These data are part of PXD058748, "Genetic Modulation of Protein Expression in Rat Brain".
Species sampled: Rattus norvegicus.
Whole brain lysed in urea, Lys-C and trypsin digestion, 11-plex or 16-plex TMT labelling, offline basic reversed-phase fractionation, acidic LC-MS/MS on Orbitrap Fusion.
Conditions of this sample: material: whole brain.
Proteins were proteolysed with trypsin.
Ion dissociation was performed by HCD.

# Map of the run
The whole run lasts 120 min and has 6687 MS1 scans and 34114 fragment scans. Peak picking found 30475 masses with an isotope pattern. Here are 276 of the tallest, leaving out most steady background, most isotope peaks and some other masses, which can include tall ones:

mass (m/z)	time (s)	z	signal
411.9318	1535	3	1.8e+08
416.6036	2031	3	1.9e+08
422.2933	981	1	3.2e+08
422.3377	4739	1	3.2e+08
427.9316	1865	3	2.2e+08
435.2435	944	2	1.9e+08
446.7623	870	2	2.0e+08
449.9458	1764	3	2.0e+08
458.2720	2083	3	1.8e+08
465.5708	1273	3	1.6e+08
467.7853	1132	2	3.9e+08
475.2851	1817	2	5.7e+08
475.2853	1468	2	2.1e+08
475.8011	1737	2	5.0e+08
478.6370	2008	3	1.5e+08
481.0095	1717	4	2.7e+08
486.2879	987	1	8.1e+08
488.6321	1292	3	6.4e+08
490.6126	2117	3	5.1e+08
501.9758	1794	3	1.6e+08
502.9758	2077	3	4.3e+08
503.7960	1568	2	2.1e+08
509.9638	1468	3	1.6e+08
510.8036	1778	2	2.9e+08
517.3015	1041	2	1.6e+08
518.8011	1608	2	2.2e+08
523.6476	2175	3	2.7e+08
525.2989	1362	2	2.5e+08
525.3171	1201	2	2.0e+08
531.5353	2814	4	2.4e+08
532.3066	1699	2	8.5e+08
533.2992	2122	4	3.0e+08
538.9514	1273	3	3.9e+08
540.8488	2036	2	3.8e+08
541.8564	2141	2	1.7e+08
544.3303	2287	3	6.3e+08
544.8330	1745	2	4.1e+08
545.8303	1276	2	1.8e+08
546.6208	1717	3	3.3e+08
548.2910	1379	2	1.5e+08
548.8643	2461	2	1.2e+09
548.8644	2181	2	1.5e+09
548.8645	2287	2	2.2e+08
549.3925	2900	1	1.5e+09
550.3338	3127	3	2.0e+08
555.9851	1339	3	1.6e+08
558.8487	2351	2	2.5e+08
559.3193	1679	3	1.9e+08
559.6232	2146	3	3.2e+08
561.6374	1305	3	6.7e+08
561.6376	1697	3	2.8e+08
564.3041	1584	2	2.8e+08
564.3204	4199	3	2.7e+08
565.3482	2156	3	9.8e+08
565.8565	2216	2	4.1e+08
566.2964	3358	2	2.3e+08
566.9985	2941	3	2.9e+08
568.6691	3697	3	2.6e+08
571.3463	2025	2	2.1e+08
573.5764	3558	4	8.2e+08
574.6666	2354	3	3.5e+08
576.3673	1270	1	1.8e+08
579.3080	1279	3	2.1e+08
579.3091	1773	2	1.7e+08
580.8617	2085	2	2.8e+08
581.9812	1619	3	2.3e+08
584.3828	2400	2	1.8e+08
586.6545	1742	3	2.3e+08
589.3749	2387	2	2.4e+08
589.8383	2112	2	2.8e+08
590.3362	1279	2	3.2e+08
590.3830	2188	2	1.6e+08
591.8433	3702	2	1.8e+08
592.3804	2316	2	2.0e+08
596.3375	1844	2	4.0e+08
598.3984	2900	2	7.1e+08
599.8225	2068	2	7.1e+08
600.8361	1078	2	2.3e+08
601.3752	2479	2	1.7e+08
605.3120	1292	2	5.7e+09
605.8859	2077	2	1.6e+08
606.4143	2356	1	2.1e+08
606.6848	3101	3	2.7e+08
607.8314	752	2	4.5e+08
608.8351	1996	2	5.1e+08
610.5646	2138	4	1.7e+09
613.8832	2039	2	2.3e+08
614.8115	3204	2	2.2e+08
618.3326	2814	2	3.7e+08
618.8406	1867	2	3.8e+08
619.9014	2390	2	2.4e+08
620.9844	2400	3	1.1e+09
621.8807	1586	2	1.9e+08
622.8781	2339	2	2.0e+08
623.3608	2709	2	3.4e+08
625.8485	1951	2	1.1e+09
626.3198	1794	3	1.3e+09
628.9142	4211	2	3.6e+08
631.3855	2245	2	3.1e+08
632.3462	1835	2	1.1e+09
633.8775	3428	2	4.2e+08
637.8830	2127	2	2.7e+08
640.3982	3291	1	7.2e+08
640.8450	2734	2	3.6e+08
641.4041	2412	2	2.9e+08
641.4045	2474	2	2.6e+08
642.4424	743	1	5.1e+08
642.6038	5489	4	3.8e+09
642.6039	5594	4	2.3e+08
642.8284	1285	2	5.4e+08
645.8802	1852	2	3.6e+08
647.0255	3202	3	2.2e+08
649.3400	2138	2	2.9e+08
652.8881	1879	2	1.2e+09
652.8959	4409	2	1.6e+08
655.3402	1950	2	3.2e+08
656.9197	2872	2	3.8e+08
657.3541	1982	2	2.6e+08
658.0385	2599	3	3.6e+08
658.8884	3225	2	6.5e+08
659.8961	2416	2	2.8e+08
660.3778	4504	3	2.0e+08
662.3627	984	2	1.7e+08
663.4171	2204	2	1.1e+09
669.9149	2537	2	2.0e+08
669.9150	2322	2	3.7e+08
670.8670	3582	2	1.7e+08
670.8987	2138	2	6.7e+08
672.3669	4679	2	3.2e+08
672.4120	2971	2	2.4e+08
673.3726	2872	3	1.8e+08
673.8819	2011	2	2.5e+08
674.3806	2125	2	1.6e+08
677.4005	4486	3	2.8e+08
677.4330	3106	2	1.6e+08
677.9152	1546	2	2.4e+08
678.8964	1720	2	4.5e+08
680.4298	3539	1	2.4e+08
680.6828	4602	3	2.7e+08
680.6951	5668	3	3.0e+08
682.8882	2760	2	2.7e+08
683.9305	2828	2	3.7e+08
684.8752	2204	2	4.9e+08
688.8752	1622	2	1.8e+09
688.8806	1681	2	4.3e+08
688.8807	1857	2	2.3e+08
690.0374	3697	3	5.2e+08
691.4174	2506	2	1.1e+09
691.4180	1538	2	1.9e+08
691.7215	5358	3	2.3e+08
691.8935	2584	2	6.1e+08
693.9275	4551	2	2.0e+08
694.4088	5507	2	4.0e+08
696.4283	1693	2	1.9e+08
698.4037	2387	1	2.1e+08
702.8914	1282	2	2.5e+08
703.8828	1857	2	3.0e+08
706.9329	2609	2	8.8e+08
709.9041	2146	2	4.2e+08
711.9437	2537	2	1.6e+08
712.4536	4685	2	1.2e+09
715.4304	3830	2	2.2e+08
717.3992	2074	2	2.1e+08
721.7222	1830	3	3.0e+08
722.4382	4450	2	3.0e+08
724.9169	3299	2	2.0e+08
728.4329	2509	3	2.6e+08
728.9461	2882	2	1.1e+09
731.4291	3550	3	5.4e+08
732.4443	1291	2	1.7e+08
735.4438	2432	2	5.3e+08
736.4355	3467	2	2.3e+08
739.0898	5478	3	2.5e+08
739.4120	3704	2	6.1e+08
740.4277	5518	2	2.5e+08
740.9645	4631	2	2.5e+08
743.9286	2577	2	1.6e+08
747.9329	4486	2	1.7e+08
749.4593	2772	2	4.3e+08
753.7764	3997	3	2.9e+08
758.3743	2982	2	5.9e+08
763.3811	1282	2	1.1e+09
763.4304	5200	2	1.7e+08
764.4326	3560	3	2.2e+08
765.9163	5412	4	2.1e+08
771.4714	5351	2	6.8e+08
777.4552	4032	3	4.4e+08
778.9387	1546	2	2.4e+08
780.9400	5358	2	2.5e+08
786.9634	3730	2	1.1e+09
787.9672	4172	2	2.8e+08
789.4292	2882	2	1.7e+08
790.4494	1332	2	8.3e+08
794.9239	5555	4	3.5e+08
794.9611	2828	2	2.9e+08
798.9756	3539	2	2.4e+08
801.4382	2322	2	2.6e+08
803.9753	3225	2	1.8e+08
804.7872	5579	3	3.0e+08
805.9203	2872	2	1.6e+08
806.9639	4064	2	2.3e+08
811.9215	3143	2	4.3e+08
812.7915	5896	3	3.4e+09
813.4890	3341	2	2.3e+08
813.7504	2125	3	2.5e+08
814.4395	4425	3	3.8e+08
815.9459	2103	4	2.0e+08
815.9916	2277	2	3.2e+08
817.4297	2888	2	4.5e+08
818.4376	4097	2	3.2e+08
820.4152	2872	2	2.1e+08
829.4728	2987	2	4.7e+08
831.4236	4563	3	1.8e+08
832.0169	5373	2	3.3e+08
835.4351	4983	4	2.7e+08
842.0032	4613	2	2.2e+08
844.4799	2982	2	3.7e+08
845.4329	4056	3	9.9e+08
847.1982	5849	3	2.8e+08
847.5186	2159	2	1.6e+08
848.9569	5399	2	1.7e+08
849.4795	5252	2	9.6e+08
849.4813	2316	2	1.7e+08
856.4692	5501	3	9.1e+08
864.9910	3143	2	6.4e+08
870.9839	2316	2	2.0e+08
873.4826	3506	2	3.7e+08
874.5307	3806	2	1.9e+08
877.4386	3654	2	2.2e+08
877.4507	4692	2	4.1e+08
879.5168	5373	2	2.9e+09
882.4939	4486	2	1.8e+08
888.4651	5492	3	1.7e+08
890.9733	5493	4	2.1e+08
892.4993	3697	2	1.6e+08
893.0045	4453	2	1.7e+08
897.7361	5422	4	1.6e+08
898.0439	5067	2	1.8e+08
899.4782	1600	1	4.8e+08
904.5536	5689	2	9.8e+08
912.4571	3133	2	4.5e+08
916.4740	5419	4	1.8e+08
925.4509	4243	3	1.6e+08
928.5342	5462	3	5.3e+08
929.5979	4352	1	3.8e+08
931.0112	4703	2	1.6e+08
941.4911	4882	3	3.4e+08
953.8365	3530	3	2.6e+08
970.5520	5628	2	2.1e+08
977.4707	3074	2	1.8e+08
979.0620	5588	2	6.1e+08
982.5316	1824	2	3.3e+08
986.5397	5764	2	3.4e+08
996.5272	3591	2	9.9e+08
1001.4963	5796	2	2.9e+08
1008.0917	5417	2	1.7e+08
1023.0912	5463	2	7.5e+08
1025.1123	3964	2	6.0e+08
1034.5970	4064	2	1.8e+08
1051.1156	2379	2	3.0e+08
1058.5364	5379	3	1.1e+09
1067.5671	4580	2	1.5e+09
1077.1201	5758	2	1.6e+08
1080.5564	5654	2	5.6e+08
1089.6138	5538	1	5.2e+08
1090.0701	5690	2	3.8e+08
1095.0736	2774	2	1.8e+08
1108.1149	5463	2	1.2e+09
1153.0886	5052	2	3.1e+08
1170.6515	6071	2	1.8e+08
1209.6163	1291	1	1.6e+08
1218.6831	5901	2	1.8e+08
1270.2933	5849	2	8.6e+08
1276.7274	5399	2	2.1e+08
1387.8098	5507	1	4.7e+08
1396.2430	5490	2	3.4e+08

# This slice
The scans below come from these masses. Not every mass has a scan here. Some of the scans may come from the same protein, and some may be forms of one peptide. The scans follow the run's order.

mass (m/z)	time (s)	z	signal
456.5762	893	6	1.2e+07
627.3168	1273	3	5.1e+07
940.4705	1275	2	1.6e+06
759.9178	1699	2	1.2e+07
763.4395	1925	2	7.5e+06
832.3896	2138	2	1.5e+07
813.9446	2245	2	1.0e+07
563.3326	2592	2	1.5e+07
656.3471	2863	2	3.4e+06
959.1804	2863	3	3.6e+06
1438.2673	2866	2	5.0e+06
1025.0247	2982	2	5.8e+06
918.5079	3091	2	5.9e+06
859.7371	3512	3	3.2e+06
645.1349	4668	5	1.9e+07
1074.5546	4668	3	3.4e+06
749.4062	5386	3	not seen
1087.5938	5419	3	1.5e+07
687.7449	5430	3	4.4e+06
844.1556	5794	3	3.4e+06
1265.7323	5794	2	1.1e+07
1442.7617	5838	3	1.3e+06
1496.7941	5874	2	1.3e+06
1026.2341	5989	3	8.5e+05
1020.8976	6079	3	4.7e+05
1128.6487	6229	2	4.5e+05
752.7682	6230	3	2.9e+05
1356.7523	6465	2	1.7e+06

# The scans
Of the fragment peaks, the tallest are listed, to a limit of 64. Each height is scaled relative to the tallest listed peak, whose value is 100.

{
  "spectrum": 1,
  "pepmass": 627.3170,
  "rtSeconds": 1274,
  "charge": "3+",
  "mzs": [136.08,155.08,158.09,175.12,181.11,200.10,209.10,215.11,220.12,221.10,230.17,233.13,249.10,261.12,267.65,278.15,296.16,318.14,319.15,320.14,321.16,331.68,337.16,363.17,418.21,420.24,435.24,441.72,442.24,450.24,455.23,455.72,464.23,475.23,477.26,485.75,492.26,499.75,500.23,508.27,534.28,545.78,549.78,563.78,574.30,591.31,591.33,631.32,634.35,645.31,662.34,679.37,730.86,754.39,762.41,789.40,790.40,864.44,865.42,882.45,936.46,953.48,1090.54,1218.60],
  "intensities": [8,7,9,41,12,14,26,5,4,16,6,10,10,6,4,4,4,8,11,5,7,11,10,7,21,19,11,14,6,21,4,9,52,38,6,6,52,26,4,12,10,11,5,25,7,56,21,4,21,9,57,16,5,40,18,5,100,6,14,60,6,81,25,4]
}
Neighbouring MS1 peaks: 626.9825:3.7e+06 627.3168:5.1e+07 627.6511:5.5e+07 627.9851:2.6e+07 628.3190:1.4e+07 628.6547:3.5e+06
Peak annotations: y1 +R (175.12); y3 +PY (435.24); y4 +G (492.26); y5 +V (591.33); y6 +Y (754.39); y7 +Q (882.45); y7(2+) (441.72); y8 +A (953.48); y9 +H (1090.54); y9(2+) (545.78); y10 +Q (1218.60); y14(2+) (730.86); b1 +[TMTpro]-D (420.24); b2 +G (477.26); b3 +G (534.28); b4 +G (591.31); b5 +A (662.34); b6 +Q (790.40); b7(2+) +H (464.23); b8(2+) +A (499.75); b9(2+) +Q (563.78); b10(2+) +Y (645.31); y1-17 (158.09); y2-17 (321.16); y3-17 (418.21); y4-17 (475.23); y5-17 (574.30); y7-17 (865.42); y8-17 (936.46); b7-18(2+) (455.23); b7-17(2+) (455.72); a5 (634.35); a6 (762.41); int. GP (155.08); int. HA-28 (181.11); int. AQ (200.10); int. HA (209.10); int. PY-28 (233.13); int. PY (261.12); int. GPY (318.14); int. AQH (337.16); int. AQY (363.17); int. HAQY (500.23); imm(Y) (136.08)
Top hit: [TMTpro]-DGGGAQHAQYVGPYR
How sure: 0.99

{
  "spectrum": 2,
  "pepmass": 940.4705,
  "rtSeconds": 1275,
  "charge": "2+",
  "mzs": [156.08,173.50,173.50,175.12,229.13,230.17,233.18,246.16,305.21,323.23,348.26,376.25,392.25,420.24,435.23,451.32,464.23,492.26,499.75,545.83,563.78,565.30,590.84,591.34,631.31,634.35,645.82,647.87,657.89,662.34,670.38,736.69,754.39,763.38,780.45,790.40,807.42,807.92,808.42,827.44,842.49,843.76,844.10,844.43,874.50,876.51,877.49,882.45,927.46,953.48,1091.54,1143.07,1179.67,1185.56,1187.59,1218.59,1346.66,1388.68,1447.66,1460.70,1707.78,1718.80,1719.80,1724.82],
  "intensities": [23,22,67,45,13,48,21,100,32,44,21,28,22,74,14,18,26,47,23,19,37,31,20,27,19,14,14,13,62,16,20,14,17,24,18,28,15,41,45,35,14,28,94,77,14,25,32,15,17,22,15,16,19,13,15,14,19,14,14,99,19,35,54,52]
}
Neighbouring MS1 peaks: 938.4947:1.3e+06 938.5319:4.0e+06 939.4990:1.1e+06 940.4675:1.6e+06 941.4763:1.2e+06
The same neutral mass as scan 1, in a different charge state and at about the same time. Shared peaks include that scan's b9(2+), y1, y3, y4, y6, y7, y8 and y10.
Peak annotations: y1 +R (175.12); y3 +PY (435.23); y4 +G (492.26); y6 +YV (754.39); y7 +Q (882.45); y8 +A (953.48); y10 +QH (1218.59); y12 +GA (1346.66); y14 +GG (1460.70); b1 +[TMTpro]-D (420.24); b5 (662.34); b6 +Q (790.40); b7 +H (927.46); b7(2+) (464.23); b8(2+) +A (499.75); b9(2+) +Q (563.78); b11 +YV (1388.68); a1 (392.25); a5 (634.35); intact tag (305.21)
Top hit: [TMTpro]-DGGGAQHAQYVGPYR
How sure: 0.99

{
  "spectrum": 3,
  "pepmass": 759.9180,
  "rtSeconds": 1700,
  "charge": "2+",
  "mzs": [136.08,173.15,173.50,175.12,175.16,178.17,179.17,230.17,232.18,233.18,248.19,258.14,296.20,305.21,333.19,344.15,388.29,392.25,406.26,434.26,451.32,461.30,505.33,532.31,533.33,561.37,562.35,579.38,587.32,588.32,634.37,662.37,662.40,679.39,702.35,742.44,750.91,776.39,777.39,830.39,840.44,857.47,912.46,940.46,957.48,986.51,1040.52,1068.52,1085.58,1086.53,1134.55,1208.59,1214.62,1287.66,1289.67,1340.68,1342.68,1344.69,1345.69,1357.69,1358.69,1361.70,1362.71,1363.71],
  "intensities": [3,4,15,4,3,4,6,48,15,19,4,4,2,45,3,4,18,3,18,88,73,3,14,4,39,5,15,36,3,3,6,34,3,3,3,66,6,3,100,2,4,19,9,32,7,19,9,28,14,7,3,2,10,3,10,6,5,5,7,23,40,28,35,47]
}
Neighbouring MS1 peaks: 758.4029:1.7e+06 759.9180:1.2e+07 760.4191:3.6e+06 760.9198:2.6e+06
Peak annotations: y1 +K[TMTpro] (451.32); y2 +Q (579.38); y3 +Y (742.44); y4 +D (857.47); y5 +E (986.51); y6 +V (1085.58); b1 +[TMTpro]-E (434.26); b2 +V (533.33); b3 +E (662.37); b4 +D (777.39); b5 +Y (940.46); b6 +Q (1068.52); y2-18 (561.37); y2-17 (562.35); y4-17 (840.44); a1 (406.26); a2 (505.33); a3 (634.37); a5 (912.46); a6 (1040.52); parent-18(2+) (750.91); int. VED (344.15); imm(Y) (136.08); intact tag (305.21)
Top hit: [TMTpro]-EVEDYQK[TMTpro]
How sure: 0.99

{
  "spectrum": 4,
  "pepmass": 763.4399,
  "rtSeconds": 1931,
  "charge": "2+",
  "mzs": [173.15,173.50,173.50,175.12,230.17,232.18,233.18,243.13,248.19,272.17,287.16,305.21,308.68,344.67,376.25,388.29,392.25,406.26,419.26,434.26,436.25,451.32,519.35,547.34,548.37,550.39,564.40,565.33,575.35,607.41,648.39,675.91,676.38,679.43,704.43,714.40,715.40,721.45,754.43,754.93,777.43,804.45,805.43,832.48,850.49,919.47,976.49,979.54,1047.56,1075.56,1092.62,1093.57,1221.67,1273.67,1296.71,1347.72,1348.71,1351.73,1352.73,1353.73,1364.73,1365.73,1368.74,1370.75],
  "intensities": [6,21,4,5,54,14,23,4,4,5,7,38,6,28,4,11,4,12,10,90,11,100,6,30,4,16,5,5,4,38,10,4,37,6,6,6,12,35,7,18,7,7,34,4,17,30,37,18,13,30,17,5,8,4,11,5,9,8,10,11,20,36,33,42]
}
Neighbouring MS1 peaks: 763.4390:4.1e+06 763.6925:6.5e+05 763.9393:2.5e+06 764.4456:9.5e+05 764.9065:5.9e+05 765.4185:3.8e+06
Peak annotations: y1 +K[TMTpro] (451.32); y2 +V (550.39); y3 +G (607.41); y4 +N (721.45); y5 +E (850.49); y6 +E (979.54); y7 +L (1092.62); b1 +[TMTpro]-E (434.26); b2 +L (547.34); b3 +E (676.38); b4 +E (805.43); b5 +N (919.47); b6 +G (976.49); b7 +V (1075.56); y4-17 (704.43); y5-18 (832.48); a1 (406.26); a2 (519.35); a3 (648.39); a4 (777.43); a7 (1047.56); parent-18(2+) (754.43); parent-17(2+) (754.93); int. LE (243.13); intact tag (305.21)
Top hit: [TMTpro]-ELEENGVK[TMTpro]
How sure: 0.99

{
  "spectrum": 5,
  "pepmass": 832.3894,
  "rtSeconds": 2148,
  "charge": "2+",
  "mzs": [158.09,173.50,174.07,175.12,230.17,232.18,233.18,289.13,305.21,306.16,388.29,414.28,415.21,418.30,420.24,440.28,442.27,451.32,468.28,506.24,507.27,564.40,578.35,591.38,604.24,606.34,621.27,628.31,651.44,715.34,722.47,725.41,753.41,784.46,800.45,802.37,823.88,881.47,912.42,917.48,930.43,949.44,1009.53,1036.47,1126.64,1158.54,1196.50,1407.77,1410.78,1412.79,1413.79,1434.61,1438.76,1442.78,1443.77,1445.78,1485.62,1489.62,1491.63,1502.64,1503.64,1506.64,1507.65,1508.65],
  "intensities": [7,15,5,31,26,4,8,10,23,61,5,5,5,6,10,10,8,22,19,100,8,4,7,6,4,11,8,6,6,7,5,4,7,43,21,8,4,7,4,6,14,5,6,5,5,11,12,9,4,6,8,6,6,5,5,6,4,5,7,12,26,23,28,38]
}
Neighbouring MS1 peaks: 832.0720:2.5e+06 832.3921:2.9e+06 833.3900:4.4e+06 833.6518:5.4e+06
Peak annotations: y1 +R (175.12); y2 +M (306.16); y4 +AE (506.24); y5 +D (621.27); y8 +SQI (949.44); y9 +S (1036.47); y10 +C[Carbamidomethyl] (1196.50); b1 +[TMTpro]-Y (468.28); b2 +C[Carbamidomethyl] (628.31); b3 +S (715.34); b4 +S (802.37); b5 +Q (930.43); b7 +ID (1158.54); y1-17 (158.09); y2-17 (289.13); y5-17 (604.24); b5-18 (912.42); a1 (440.28); parent-17(2+) (823.88); intact tag (305.21)
Top hit: [TMTpro]-YC[Carbamidomethyl]SSQIDAEMR
How sure: 0.99

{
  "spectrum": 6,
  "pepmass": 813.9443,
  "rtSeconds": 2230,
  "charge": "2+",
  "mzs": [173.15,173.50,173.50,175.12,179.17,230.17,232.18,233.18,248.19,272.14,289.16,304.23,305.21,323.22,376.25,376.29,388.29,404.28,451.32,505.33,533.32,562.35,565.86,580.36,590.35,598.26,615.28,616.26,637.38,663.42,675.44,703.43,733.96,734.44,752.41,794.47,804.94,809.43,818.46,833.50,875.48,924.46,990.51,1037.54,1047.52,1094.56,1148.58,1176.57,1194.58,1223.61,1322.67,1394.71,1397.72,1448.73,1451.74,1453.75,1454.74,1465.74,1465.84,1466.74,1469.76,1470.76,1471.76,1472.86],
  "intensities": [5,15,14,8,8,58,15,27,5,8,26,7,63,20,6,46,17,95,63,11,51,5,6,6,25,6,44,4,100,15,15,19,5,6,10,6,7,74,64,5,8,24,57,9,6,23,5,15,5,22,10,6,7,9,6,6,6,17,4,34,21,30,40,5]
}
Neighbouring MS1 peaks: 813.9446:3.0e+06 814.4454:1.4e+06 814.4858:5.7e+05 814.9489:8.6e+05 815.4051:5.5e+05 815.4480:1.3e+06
Peak annotations: y1 +K[TMTpro] (451.32); y2 +E (580.36); y3 +G (637.38); y4 +D (752.41); y5 +G (809.43); y6 +D (924.46); y7 +L (1037.54); y8 +G (1094.56); y9 +E (1223.61); b1 +[TMTpro]-V (404.28); b2 +E (533.32); b3 +G (590.35); b4 +L (703.43); b5 +D (818.46); b6 +G (875.48); b7 +D (990.51); b8 +G (1047.52); b9 +E (1176.57); a1 (376.29); a2 (505.33); a3 (562.35); a4 (675.44); a9 (1148.58); parent-18(2+) (804.94); intact tag (305.21)
Top hit: [TMTpro]-VEGLDGDGEK[TMTpro]
How sure: 0.99

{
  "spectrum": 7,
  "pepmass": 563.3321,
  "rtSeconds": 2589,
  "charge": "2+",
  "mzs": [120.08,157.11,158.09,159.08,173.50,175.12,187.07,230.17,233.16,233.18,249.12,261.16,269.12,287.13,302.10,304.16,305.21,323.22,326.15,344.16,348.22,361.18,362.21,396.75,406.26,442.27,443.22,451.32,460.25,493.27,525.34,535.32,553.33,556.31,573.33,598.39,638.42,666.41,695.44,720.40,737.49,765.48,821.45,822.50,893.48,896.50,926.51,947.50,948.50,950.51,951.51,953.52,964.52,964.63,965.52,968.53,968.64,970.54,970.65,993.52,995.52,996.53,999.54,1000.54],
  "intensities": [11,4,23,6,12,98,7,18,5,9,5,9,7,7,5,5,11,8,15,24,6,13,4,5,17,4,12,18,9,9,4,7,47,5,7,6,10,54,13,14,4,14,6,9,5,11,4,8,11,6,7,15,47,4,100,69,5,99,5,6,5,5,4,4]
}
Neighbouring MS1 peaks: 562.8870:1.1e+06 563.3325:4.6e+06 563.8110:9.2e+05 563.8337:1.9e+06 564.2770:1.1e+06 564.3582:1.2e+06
Peak annotations: y1 +R (175.12); y2 +E (304.16); y3 +G (361.18); y4 +V (460.25); y5 +L (573.33); y6 +F (720.40); b1 +[TMTpro]-T (406.26); b2 +F (553.33); b3 +L (666.41); b4 +V (765.48); b5 +G (822.50); y1-18 (157.11); y1-17 (158.09); y2-17 (287.13); y3-17 (344.16); y4-17 (443.22); y5-17 (556.31); b2-18 (535.32); a2 (525.34); a3 (638.42); a4 (737.49); imm(F) (120.08); intact tag (305.21)
Top hit: [TMTpro]-TFLVGER
How sure: 0.99

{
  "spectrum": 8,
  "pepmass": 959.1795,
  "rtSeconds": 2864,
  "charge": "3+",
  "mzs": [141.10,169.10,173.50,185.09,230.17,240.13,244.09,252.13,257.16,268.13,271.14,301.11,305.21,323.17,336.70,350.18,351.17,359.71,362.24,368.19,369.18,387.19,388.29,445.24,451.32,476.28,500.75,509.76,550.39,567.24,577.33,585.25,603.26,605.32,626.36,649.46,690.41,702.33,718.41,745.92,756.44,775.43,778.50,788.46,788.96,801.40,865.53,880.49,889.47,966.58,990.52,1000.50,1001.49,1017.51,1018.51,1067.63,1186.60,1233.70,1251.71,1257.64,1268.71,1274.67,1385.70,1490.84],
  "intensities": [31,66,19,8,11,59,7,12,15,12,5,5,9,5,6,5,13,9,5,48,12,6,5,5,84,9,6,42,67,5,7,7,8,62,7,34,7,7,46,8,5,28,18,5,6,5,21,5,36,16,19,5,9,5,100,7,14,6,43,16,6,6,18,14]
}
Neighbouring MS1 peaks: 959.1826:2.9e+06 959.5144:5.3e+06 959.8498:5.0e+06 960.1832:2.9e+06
Peak annotations: y1 +K[TMTpro] (451.32); y2 +V (550.39); y3 +V (649.46); y4 +E (778.50); y5 +S (865.53); y6 +T (966.58); y7 +T (1067.63); y9 +PS (1251.71); y9(2+) (626.36); y12 +PAA (1490.84); y12(2+) (745.92); b1 +[TMTpro]-G (362.24); b2 +N (476.28); b3 +E (605.32); b4 +L (718.41); b5 +G (775.43); b6 +N (889.47); b7 +E (1018.51); b9 +PA (1186.60); b10 +A (1257.64); b11 +Q (1385.70); y9-18 (1233.70); b7-18 (1000.50); b7-17 (1001.49); a3 (577.33); a4 (690.41); a7 (990.52); int. PA-28 (141.10); int. PA (169.10); int. PS (185.09); int. PAA (240.13); int. NE (244.09); int. AAQ (271.14); int. GNE (301.11); int. PAAQ (368.19); int. EPAA (369.18); int. PSTT (387.19); int. PSTTSE (603.26); intact tag (305.21)
Top hit: [TMTpro]-GNELGNEPAAQPAAPSTTSEVVK[TMTpro]
How sure: 0.99

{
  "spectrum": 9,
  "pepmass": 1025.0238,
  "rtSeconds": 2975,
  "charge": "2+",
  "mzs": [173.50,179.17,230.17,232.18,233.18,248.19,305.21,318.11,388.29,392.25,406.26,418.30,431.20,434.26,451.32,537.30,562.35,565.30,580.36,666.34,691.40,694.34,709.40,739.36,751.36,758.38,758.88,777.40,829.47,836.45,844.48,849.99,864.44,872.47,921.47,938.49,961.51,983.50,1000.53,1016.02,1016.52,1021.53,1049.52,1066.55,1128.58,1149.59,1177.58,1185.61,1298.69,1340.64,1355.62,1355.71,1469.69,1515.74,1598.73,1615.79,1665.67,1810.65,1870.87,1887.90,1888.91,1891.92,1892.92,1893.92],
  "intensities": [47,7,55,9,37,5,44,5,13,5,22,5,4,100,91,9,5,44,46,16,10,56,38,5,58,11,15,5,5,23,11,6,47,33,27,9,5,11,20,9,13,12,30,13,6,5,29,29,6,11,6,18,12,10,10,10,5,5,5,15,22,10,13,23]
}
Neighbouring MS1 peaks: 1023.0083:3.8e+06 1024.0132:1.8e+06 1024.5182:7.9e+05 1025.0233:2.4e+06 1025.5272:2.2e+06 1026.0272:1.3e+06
Peak annotations: y1 +K[TMTpro] (451.32); y2 +E (580.36); y3 +E (709.40); y4 +Y (872.47); y5 +Q (1000.53); y6 +Q (1128.58); y7 +G (1185.61); y8 +L (1298.69); y9 +G (1355.71); y11 +ME (1615.79); b1 +[TMTpro]-E (434.26); b2 +M (565.30); b3 +E (694.34); b4 +G (751.36); b5 +L (864.44); b6 +G (921.47); b7 +Q (1049.52); b8 +Q (1177.58); b9 +Y (1340.64); b10 +E (1469.69); b11 +E (1598.73); y2-18 (562.35); y3-18 (691.40); y5-17 (983.50); a1 (406.26); a2 (537.30); a3 (666.34); a5 (836.45); a7 (1021.53); a8 (1149.59); parent-18(2+) (1016.02); parent-17(2+) (1016.52); int. MEG (318.11); int. MEGL (431.20); intact tag (305.21)
Top hit: [TMTpro]-EMEGLGQQYEEK[TMTpro]
How sure: 0.99

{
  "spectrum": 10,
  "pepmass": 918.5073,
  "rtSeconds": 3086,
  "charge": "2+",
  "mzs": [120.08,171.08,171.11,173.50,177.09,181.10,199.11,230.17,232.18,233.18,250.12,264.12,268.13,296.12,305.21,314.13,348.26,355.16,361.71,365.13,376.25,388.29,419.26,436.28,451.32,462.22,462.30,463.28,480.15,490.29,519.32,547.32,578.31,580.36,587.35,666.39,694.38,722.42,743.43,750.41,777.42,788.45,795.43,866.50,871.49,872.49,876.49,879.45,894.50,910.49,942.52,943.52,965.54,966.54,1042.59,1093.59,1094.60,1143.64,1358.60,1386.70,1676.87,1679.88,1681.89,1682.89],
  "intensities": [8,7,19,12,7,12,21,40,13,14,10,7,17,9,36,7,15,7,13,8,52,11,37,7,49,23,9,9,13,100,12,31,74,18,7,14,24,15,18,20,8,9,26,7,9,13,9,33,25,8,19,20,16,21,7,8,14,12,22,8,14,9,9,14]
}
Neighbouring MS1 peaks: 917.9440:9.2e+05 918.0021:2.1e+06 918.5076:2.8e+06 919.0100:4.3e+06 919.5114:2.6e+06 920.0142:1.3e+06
Peak annotations: y1 +K[TMTpro] (451.32); y2 +E (580.36); y3 +Y (743.43); y4 +Q (871.49); y5 +A (942.52); b1 +[TMTpro]-N (419.26); b2 +Q (547.32); b3 +F (694.38); b4 +T (795.43); b5 +V (894.50); b6 +A (965.54); b7 +Q (1093.59); b4-18 (777.42); b5-18 (876.49); a2 (519.32); a3 (666.39); a5 (866.50); imm(F) (120.08); intact tag (305.21); y5+i (943.52)
Top hit: [TMTpro]-NQFTVAQYEK[TMTpro]
How sure: 0.99

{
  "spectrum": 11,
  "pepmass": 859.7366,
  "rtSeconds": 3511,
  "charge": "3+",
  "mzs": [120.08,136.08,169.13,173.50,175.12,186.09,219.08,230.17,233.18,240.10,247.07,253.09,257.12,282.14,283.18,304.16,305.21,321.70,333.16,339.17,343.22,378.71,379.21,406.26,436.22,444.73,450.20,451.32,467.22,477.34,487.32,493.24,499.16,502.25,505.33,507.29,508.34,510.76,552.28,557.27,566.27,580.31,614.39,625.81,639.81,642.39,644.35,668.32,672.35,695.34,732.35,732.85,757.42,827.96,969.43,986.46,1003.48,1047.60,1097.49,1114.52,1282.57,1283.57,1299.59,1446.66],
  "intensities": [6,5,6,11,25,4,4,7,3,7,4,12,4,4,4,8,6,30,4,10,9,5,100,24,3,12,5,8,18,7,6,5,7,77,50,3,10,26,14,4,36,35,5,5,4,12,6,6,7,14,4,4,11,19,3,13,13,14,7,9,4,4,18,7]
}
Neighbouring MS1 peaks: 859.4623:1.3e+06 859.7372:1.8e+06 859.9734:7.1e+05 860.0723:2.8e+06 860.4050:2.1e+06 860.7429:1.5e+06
Peak annotations: y1 +R (175.12); y2 +E (304.16); y3 +Y (467.22); y4 +I (580.31); y5 +D (695.34); y7 +QY (986.46); y8 +Q (1114.52); y10 +GQ (1299.59); y11 +F (1446.66); b1 +[TMTpro]-T (406.26); b2 +V (505.33); b3 +H (642.39); b3(2+) (321.70); b4 +D (757.42); b4(2+) (379.21); b5(2+) +M (444.73); b6 +D (1003.48); b6(2+) (502.25); b7(2+) +Q (566.27); b8(2+) +F (639.81); b9(2+) +G (668.32); b10(2+) +Q (732.35); y3-17 (450.20); y4-17(2+) (282.14); y5-18(2+) (339.17); y7-17 (969.43); y8-17 (1097.49); y10-17 (1282.57); b2-18 (487.32); b6-18(2+) (493.24); b7-18(2+) (557.27); a2 (477.34); a3 (614.39); int. GQ (186.09); int. DM-28 (219.08); int. DM (247.07); int. HD (253.09); int. QQ (257.12); int. QFG (333.16); int. HDMD (499.16); imm(F) (120.08); imm(Y) (136.08); intact tag (305.21); b10(2+)+i (732.85); y10-17+i (1283.57)
Top hit: [TMTpro]-TVHDMDQFGQQQYDIYER
How sure: 0.99

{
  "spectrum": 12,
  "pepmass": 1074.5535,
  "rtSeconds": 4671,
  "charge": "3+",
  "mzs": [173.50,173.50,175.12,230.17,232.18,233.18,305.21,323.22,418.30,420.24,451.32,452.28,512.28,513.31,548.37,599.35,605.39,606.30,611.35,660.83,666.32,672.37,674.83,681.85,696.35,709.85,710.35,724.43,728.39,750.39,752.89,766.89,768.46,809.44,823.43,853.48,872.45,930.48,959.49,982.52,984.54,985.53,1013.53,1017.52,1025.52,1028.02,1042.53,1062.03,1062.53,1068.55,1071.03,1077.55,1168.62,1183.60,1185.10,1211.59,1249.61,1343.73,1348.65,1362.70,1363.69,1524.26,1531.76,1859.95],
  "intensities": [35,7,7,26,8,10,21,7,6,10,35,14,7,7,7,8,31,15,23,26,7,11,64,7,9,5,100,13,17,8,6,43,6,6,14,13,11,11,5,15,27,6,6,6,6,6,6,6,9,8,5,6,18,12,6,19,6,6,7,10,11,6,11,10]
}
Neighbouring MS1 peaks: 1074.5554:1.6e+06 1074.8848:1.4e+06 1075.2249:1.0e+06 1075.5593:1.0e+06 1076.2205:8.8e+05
Peak annotations: y1 +K[TMTpro] (451.32); y2 +C[Carbamidomethyl] (611.35); y3 +L (724.43); y4 +E (853.48); y5 +E (982.52); y7 +SV (1168.62); y9 +GH (1362.70); y9(2+) (681.85); b3 +[TMTpro]-RC[Carbamidomethyl]E (750.39); b6 +AFG (1025.52); b7 +W (1211.59); b7(2+) (606.30); b8 +H (1348.65); b8(2+) (674.83); b9(2+) +A (710.35); b10(2+) +I (766.89); b11(2+) +I (823.43); b13 +VD (1859.95); b13(2+) (930.48); b16(2+) +GHS (1071.03); b18(2+) +VE (1185.10); b19(2+) +E (1249.61); b8-17(2+) (666.32); b16-18(2+) (1062.03); b16-17(2+) (1062.53); a7 (1183.60); parent-18(3+) (1068.55); intact tag (305.21); y9+i (1363.69)
Top hit: [TMTpro]-RC[Carbamidomethyl]EAFGWHAIIVDGHSVEELC[Carbamidomethyl]K[TMTpro]
How sure: 0.99

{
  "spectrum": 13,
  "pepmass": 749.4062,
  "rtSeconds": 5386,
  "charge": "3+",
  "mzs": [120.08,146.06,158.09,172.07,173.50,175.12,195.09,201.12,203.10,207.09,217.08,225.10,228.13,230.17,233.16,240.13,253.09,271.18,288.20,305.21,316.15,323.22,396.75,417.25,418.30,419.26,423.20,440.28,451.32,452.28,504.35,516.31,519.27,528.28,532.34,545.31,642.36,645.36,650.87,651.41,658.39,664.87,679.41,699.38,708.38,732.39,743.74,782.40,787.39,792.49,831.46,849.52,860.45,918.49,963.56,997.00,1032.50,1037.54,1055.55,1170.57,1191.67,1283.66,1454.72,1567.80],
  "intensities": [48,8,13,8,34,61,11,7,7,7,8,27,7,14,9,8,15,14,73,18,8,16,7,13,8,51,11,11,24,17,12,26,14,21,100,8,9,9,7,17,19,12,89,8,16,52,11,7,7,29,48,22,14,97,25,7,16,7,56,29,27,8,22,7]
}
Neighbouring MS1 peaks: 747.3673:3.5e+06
Peak annotations: y1 +R (175.12); y2 +L (288.20); y3 +E (417.25); y4 +V (516.31); y5 +E (645.36); y6 +S (732.39); y7 +V (831.46); y8 +S (918.49); y9 +H (1055.55); y9(2+) (528.28); y10 +D (1170.57); y11 +L (1283.66); y13 +GN (1454.72); y14 +I (1567.80); b1 +[TMTpro]-N (419.26); b2 +L (532.34); b3 +F (679.41); b4 +I (792.49); b5 +G (849.52); b6 +N (963.56); b8 +LD (1191.67); b9(2+) +H (664.87); b10(2+) +S (708.38); y1-17 (158.09); y2-17 (271.18); y9-18 (1037.54); y9-18(2+) (519.27); b10-18(2+) (699.38); a2 (504.35); a3 (651.41); parent-17(3+) (743.74); int. GN (172.07); int. HS-18 (207.09); int. SE (217.08); int. HS (225.10); int. NL (228.13); int. DH (253.09); int. VSE (316.15); imm(F) (120.08); intact tag (305.21)
Top hit: [TMTpro]-NLFIGNLDHSVSEVELR
How sure: 0.99

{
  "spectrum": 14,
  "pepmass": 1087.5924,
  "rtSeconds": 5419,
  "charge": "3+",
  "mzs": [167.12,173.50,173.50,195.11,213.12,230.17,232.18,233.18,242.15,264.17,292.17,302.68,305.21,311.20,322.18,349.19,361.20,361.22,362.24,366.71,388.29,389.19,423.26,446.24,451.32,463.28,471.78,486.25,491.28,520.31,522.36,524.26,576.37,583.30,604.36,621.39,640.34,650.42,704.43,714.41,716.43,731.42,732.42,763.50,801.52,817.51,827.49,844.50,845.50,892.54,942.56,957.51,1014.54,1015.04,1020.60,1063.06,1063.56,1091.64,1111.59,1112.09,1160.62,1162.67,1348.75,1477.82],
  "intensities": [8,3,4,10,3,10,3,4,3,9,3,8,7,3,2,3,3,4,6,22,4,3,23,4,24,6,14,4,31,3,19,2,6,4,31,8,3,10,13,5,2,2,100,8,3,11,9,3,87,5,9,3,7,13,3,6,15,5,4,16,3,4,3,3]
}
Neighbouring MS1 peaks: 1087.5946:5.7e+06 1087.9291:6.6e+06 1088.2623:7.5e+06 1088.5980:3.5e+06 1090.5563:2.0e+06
Peak annotations: y1 +K[TMTpro] (451.32); y2 +A (522.36); y3 +Q (650.42); y4 +L (763.50); y5 +E (892.54); y6 +Q (1020.60); y7 +A (1091.64); y8 +A (1162.67); y9 +W (1348.75); y16(2+) (1014.54); y17(2+) +P (1063.06); y18(2+) +P (1111.59); b1 +[TMTpro]-G (362.24); b2 +E (491.28); b3 +L (604.36); b4 +Q (732.42); b5 +L (845.50); b6 +P (942.56); b4-18 (714.41); b5-18 (827.49); b19-18(2+) (1112.09); a2 (463.28); a3 (576.37); a4 (704.43); a5 (817.51); int. PP-28 (167.12); int. PP (195.11); int. LQ (242.15); int. PPP (292.17); int. PPPG (349.19); int. PPGH (389.19); int. PPPPG (446.24); int. PPPGH (486.25); int. PPPPGH (583.30); intact tag (305.21); y16(2+)+i (1015.04)
Top hit: [TMTpro]-GELQLPPPPPPGHYGAWAAQELQAK[TMTpro]
How sure: 0.99

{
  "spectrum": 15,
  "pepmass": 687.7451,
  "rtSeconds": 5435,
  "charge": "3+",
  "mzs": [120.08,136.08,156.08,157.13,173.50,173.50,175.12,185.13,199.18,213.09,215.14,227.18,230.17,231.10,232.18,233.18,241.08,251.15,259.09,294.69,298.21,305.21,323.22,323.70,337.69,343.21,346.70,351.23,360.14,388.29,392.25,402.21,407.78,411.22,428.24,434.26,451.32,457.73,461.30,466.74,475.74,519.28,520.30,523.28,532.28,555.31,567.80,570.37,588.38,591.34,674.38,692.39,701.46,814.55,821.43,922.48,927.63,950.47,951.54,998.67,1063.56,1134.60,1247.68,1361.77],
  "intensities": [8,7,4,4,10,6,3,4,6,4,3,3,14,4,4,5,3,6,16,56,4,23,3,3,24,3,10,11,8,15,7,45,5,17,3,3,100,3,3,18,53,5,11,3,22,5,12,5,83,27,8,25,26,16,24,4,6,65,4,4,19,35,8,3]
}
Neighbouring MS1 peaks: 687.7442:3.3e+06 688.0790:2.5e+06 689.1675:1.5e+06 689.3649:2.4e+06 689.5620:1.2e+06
Peak annotations: y1 +K[TMTpro] (451.32); y2 +H (588.38); y2(2+) (294.69); y3 +I (701.46); y3(2+) (351.23); y4 +L (814.55); y4(2+) (407.78); y5 +I (927.63); y6 +A (998.67); b1 +[TMTpro]-S (392.25); b2 +Q (520.30); b3 +A (591.34); b4 +T (692.39); b5 +E (821.43); b6 +E (950.47); b7 +L (1063.56); b8 +A (1134.60); b9 +I (1247.68); y2-18 (570.37); b4-18 (674.38); a6 (922.48); int. LA-28 (157.13); int. LA (185.13); int. IL-28 (199.18); int. TE-18 (213.09); int. IL (227.18); int. TE (231.10); int. EE-18 (241.08); int. IH (251.15); int. EE (259.09); int. LAI (298.21); int. TEE (360.14); intact tag (305.21)
Top hit: [TMTpro]-SQATEELAILIHK[TMTpro]
How sure: 0.99

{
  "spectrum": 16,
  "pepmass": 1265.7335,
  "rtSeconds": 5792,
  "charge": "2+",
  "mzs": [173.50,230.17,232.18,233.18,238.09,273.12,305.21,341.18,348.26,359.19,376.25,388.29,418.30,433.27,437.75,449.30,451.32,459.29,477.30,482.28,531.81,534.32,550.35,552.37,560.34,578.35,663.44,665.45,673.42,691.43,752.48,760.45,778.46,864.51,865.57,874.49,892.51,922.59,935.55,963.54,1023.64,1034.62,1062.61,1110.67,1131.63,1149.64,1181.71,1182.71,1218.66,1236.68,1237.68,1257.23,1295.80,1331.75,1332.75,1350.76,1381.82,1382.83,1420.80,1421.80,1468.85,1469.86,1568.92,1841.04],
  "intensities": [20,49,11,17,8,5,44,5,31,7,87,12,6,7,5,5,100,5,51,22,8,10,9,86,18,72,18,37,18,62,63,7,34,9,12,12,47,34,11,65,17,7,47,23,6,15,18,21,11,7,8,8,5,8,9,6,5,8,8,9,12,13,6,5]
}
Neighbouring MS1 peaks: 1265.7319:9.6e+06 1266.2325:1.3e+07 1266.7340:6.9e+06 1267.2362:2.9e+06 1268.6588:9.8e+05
Peak annotations: y1 +K[TMTpro] (451.32); y2 +T (552.37); y3 +L (665.45); y4 +S (752.48); y5 +L (865.57); y6 +G (922.59); y7 +T (1023.64); y8 +S (1110.67); y9 +A (1181.71); y11 +SL (1381.82); y12 +S (1468.85); b1 +[TMTpro]-A (376.25); b2 +T (477.30); b3 +T (578.35); b4 +L (691.43); b5 +S (778.46); b6 +N (892.51); b7 +A (963.54); b8 +V (1062.61); b9 +S (1149.64); b10 +S (1236.68); b12 +LA (1420.80); b2-18 (459.29); b3-18 (560.34); b4-18 (673.42); b5-18 (760.45); b6-18 (874.49); b9-18 (1131.63); b10-18 (1218.66); b11-18 (1331.75); a1 (348.26); a2 (449.30); a3 (550.35); a4 (663.44); a6 (864.51); a7 (935.55); a8 (1034.62); parent-17(2+) (1257.23); int. SNA (273.12); int. SSLA (359.19); intact tag (305.21); y9+i (1182.71); b10+i (1237.68); b11-18+i (1332.75); y11+i (1382.83); b12+i (1421.80); y12+i (1469.86)
Top hit: [TMTpro]-ATTLSNAVSSLASTGLSLTK[TMTpro]
How sure: 0.99

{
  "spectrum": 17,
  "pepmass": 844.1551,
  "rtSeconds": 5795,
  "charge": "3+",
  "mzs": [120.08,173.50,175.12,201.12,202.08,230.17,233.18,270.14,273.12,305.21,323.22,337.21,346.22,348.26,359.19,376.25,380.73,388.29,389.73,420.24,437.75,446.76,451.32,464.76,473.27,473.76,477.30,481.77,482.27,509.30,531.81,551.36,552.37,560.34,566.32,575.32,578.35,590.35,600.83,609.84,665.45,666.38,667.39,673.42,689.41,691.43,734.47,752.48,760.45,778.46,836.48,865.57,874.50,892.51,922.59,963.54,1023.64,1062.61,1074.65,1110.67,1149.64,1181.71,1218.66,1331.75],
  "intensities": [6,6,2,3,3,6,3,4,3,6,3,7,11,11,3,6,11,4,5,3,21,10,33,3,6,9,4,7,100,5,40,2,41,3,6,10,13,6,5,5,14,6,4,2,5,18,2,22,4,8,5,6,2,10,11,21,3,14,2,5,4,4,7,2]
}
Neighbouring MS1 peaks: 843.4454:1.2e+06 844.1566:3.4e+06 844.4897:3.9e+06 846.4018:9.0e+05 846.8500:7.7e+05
The same neutral mass as scan 16, at another charge and at about the same time. The peaks in common include that scan's y2, y3, y4, y5, y6, y7, y8 and y9.
Peak annotations: y1 +K[TMTpro] (451.32); y2 +T (552.37); y3 +L (665.45); y4 +S (752.48); y5 +L (865.57); y6 +G (922.59); y7 +T (1023.64); y8 +S (1110.67); y9 +A (1181.71); b1 +[TMTpro]-A (376.25); b2 +T (477.30); b3 +T (578.35); b4 +L (691.43); b5 +S (778.46); b6 +N (892.51); b7 +A (963.54); b8 +V (1062.61); b9 +S (1149.64); y4-18 (734.47); b3-18 (560.34); b4-18 (673.42); b5-18 (760.45); b6-18 (874.50); b10-18 (1218.66); b11-18 (1331.75); a1 (348.26); int. LS (201.12); int. SN (202.08); int. SNA (273.12); int. SSLA (359.19); intact tag (305.21)
Top hit: [TMTpro]-ATTLSNAVSSLASTGLSLTK[TMTpro]
How sure: 0.99

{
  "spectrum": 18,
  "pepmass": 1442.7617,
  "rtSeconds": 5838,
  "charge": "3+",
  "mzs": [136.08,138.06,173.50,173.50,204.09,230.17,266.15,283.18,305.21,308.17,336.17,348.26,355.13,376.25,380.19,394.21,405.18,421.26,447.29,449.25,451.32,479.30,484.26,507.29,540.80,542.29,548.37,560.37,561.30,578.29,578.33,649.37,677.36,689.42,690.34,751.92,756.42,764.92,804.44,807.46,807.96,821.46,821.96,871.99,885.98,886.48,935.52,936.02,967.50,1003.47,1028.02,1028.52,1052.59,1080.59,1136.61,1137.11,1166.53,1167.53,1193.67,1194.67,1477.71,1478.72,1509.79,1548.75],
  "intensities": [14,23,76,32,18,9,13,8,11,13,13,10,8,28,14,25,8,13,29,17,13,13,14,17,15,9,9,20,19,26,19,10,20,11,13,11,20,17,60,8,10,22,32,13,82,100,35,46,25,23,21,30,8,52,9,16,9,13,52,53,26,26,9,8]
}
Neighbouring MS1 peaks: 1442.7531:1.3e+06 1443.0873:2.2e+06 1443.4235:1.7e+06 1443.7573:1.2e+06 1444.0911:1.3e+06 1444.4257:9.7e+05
Peak annotations: y5 (561.30); y6 +E (690.34); y9 +PSE (1003.47); y10 +Y (1166.53); y13 +PTI (1477.71); y14 +A (1548.75); y19(2+) (1028.02); b1 +[TMTpro]-A (376.25); b2 +A (447.29); b3 +I (560.37); b4 +E (689.42); b5 +D (804.44); b6 +Y (967.50); b7 +L (1080.59); b8 +L (1193.67); b11(2+) +PTH (764.92); b12(2+) +L (821.46); b13(2+) +E (885.98); b14(2+) +V (935.52); b18(2+) (1136.61); a1 (348.26); a7 (1052.59); int. APP (266.15); int. PTH (336.17); int. HLE (380.19); int. PPAQ (394.21); int. LPTH (449.25); int. PPAQL (507.29); int. PTHLE (578.29); int. PPAQLA (578.33); int. PTHLEV (677.36); imm(Y) (136.08); intact tag (305.21); b12(2+)+i (821.96); b13(2+)+i (886.48); b14(2+)+i (936.02); y19(2+)+i (1028.52); b18(2+)+i (1137.11); b8+i (1194.67); y13+i (1478.72)
Top hit: [TMTpro]-AAIEDYLLPTHLEVPSFAPPAQLAPTIYPSEEGVTER
How sure: 0.90

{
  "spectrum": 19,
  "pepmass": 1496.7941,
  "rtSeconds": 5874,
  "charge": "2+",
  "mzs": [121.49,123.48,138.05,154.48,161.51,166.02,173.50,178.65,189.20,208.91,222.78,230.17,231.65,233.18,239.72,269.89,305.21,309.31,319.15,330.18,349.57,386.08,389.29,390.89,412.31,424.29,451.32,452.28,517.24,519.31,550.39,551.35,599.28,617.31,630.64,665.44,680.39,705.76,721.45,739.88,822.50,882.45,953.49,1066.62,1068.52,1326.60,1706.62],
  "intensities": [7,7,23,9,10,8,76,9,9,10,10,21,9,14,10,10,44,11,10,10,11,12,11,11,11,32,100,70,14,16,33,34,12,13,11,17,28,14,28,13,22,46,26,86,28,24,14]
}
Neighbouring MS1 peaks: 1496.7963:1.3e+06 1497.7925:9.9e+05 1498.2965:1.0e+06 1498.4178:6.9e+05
Peak annotations: y1 +K[TMTpro] (451.32); y2 +V (550.39); y4 +GN (721.45); y5 +T (822.50); y7 +PF (1066.62); b1 +[TMTpro]-F (452.28); b2 +V (551.35); b3 +E (680.39); b5 +SD (882.45); b6 +A (953.49); b7 +D (1068.52); b9 +EE (1326.60); a1 (424.29); int. PFTGN (517.24); intact tag (305.21)
Top hit: [TMTpro]-FVESDADEELLFNIPFTGNVK[TMTpro]
How sure: 0.99

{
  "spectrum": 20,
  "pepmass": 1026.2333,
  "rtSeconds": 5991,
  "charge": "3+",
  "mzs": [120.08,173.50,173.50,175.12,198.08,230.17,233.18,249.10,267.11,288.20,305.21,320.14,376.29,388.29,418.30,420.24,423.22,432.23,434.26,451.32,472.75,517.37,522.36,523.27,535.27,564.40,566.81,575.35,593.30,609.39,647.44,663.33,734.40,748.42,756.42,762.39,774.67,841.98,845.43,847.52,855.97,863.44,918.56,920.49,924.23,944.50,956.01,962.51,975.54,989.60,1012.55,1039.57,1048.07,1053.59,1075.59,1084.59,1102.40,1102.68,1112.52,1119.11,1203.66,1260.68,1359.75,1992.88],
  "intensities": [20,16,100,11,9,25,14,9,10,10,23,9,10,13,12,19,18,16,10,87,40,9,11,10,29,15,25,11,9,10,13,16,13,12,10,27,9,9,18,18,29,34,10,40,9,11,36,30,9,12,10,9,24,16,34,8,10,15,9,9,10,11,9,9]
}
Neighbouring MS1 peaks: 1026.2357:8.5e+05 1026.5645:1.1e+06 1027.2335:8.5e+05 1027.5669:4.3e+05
Peak annotations: y1 +K[TMTpro] (451.32); y2 +L (564.40); y7 (1053.59); b1 +[TMTpro]-D (420.24); b2 +D (535.27); b3 +Q (663.33); b4 +V (762.39); b5 +T (863.44); b6 +V (962.51); b7 +I (1075.59); b9 +GA (1203.66); b10 +G (1260.68); b11 +V (1359.75); b14(2+) +TLH (855.97); b15(2+) +E (920.49); b16(2+) +A (956.01); b17(2+) +L (1012.55); b18(2+) +A (1048.07); b20(2+) +AA (1119.11); y3-64 (647.44); y5-64 (847.52); y6-64 (918.56); y7-64 (989.60); y8-64 (1102.68); b5-18 (845.43); b6-18 (944.50); a4 (734.40); int. HE-18 (249.10); int. HE (267.11); intact tag (305.21)
Top hit: [TMTpro]-DDQVTVIGAGVTLHEALAAAEM[Oxidation]LK[TMTpro]
How sure: 0.99

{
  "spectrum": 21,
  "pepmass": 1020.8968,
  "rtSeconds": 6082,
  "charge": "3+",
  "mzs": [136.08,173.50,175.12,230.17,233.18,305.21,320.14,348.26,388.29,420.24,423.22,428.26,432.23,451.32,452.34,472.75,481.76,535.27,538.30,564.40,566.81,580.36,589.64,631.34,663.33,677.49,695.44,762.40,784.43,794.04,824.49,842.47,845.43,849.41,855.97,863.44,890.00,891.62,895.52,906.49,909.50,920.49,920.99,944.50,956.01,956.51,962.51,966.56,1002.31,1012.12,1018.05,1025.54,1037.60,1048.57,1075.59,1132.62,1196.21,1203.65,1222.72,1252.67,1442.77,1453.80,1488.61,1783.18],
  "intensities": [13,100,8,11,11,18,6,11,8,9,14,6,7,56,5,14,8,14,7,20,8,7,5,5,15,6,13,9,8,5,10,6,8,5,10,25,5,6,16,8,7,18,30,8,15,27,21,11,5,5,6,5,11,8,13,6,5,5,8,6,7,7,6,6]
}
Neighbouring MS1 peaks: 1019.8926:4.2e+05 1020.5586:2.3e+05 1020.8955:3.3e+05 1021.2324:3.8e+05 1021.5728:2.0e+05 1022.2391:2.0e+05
Against scan 20, this peptide measures about 16.01 Da lighter. The peaks in common include scan 20's b6, b7, b9, b14(2+), b15(2+), b16(2+), y1 and y2. Moved by the same mass: that scan's y7 to 1037.60.
Peak annotations: y1 +K[TMTpro] (451.32); y2 +L (564.40); y3 +M (695.44); y4 +E (824.49); y5 +A (895.52); y6 +A (966.56); y7 +A (1037.60); b1 +[TMTpro]-D (420.24); b2 +D (535.27); b3 +Q (663.33); b4 +V (762.40); b5 +T (863.44); b6 +V (962.51); b7 +I (1075.59); b8 +G (1132.62); b9 +A (1203.65); b14(2+) (855.97); b15(2+) +E (920.49); b16(2+) +A (956.01); y13-18(2+) (842.47); b5-18 (845.43); b6-18 (944.50); b12-18 (1442.77); intact tag (305.21); b15(2+)+i (920.99); b16(2+)+i (956.51)
Top hit: [TMTpro]-DDQVTVIGAGVTLHEALAAAEMLK[TMTpro]
How sure: 0.99

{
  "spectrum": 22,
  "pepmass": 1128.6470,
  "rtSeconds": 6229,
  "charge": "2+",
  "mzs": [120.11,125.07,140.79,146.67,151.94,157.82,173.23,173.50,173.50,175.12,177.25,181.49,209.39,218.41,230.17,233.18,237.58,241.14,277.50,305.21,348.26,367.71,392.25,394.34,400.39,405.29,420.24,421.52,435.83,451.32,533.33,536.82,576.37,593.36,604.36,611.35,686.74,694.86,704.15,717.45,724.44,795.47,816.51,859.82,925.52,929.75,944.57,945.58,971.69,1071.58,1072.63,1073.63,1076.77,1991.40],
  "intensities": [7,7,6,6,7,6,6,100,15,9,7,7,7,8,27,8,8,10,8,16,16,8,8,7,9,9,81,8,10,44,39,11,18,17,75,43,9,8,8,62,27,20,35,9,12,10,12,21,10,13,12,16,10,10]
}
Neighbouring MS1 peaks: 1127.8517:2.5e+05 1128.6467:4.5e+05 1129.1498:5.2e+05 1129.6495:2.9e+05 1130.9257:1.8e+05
Peak annotations: y1 +K[TMTpro] (451.32); y2 +C[Carbamidomethyl] (611.35); y3 +L (724.44); y4 +A (795.47); y6 +FE (1071.58); b1 +[TMTpro]-D (420.24); b2 +I (533.33); b3 +A (604.36); b4 +L (717.45); b5 +V (816.51); b6 +Q (944.57); b7 +Q (1072.63); a1 (392.25); a3 (576.37); intact tag (305.21)
Top hit: [TMTpro]-DIALVQQLFEALC[Carbamidomethyl]K[TMTpro]
How sure: 0.99

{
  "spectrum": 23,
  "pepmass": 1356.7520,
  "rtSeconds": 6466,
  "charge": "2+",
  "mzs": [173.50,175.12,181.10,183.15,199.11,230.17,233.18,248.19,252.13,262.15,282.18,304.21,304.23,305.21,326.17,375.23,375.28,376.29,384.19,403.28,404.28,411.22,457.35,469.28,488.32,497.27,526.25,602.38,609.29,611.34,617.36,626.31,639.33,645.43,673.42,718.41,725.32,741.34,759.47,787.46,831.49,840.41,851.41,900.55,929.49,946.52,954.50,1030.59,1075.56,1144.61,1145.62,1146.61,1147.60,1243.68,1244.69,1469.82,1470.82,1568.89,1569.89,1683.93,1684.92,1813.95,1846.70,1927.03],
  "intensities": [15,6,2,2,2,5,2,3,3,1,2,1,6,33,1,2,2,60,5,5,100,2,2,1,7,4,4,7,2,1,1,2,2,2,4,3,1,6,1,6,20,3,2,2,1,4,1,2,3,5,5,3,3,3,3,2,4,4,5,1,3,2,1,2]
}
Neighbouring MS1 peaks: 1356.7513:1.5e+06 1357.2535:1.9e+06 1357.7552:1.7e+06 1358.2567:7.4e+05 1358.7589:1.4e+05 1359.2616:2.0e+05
Peak annotations: y1 +R (175.12); y2 +S (262.15); y3 +L (375.23); y4 +I (488.32); y5 +E (617.36); y6 +T (718.41); y7 +L (831.49); y8 +D (946.52); y9 +E (1075.56); y10 +A (1146.61); y13 +LPL (1469.82); y14 +V (1568.89); y15 +D (1683.93); b1 +[TMTpro]-V (404.28); b3 +PT (602.38); b4 +A (673.42); b5 +N (787.46); b6 +L (900.55); b8 +ED (1144.61); b9 +V (1243.68); y8-17 (929.49); a1 (376.29); a4 (645.43); a5 (759.47); int. PT-18 (181.10); int. PT (199.11); int. PLA (282.18); int. PTAN (384.19); int. PLAE (411.22); int. PTANL (497.27); int. PLAED (526.25); int. PTANLE (626.31); int. PLAEDL (639.33); intact tag (305.21); b8+i (1145.62); y10+i (1147.60); b9+i (1244.69); y14+i (1569.89)
Top hit: [TMTpro]-VPTANLEDVLPLAEDLTEILSR
How sure: 0.99

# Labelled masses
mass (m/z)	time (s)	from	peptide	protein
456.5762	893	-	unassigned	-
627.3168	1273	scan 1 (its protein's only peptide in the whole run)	[TMTpro]-DGGGAQHAQYVGPYR	Brsk2 (rests on one peptide)
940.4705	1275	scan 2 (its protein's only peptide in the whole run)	[TMTpro]-DGGGAQHAQYVGPYR	Brsk2 (rests on one peptide)
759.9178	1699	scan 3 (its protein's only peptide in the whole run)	[TMTpro]-EVEDYQK[TMTpro]	Mrps35 (rests on one peptide)
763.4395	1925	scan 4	[TMTpro]-ELEENGVK[TMTpro]	Htatsf1
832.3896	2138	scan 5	[TMTpro]-YC[Carbamidomethyl]SSQIDAEMR	Gc
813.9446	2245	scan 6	[TMTpro]-VEGLDGDGEK[TMTpro]	Lrpap1
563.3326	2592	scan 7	[TMTpro]-TFLVGER	Eef1g
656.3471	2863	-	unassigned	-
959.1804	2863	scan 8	[TMTpro]-GNELGNEPAAQPAAPSTTSEVVK[TMTpro]	Pitpnm1
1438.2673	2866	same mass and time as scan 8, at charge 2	[TMTpro]-GNELGNEPAAQPAAPSTTSEVVK[TMTpro]	Pitpnm1
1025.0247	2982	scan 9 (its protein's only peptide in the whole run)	[TMTpro]-EMEGLGQQYEEK[TMTpro]	Myh11 (rests on one peptide)
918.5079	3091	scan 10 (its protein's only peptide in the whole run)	[TMTpro]-NQFTVAQYEK[TMTpro]	Sult1d1 (rests on one peptide)
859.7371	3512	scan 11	[TMTpro]-TVHDMDQFGQQQYDIYER	Pkp4
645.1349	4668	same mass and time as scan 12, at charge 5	[TMTpro]-RC[Carbamidomethyl]EAFGWHAIIVDGHSVEELC[Carbamidomethyl]K[TMTpro]	Tkt
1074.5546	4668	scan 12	[TMTpro]-RC[Carbamidomethyl]EAFGWHAIIVDGHSVEELC[Carbamidomethyl]K[TMTpro]	Tkt
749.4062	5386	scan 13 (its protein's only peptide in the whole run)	[TMTpro]-NLFIGNLDHSVSEVELR	Rbm15b (rests on one peptide)
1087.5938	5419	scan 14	[TMTpro]-GELQLPPPPPPGHYGAWAAQELQAK[TMTpro]	Sf3b2
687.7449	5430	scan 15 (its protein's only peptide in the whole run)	[TMTpro]-SQATEELAILIHK[TMTpro]	Trpc3 (rests on one peptide)
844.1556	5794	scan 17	[TMTpro]-ATTLSNAVSSLASTGLSLTK[TMTpro]	Picalm
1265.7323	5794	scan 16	[TMTpro]-ATTLSNAVSSLASTGLSLTK[TMTpro]	Picalm
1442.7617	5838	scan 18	[TMTpro]-AAIEDYLLPTHLEVPSFAPPAQLAPTIYPSEEGVTER	Atg2a
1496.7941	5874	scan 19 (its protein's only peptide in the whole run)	[TMTpro]-FVESDADEELLFNIPFTGNVK[TMTpro]	Pithd1 (rests on one peptide)
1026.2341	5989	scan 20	[TMTpro]-DDQVTVIGAGVTLHEALAAAEM[Oxidation]LK[TMTpro]	Tkt
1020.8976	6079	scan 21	[TMTpro]-DDQVTVIGAGVTLHEALAAAEMLK[TMTpro]	Tkt
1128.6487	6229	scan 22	[TMTpro]-DIALVQQLFEALC[Carbamidomethyl]K[TMTpro]	Ecpas
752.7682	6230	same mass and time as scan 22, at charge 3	[TMTpro]-DIALVQQLFEALC[Carbamidomethyl]K[TMTpro]	Ecpas
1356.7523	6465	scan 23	[TMTpro]-VPTANLEDVLPLAEDLTEILSR	Gc

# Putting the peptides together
- Scans 5 and 23: 2 peptides of Vitamin D-binding protein (Gc, P04276). These scans cover residues 243-264 and 461-471 of its 476 residues.
- Scans 12, 20 and 21: 2 peptides of Transketolase (Tkt, P50137). These scans cover residues 205-226 and 500-523 of its 623 residues.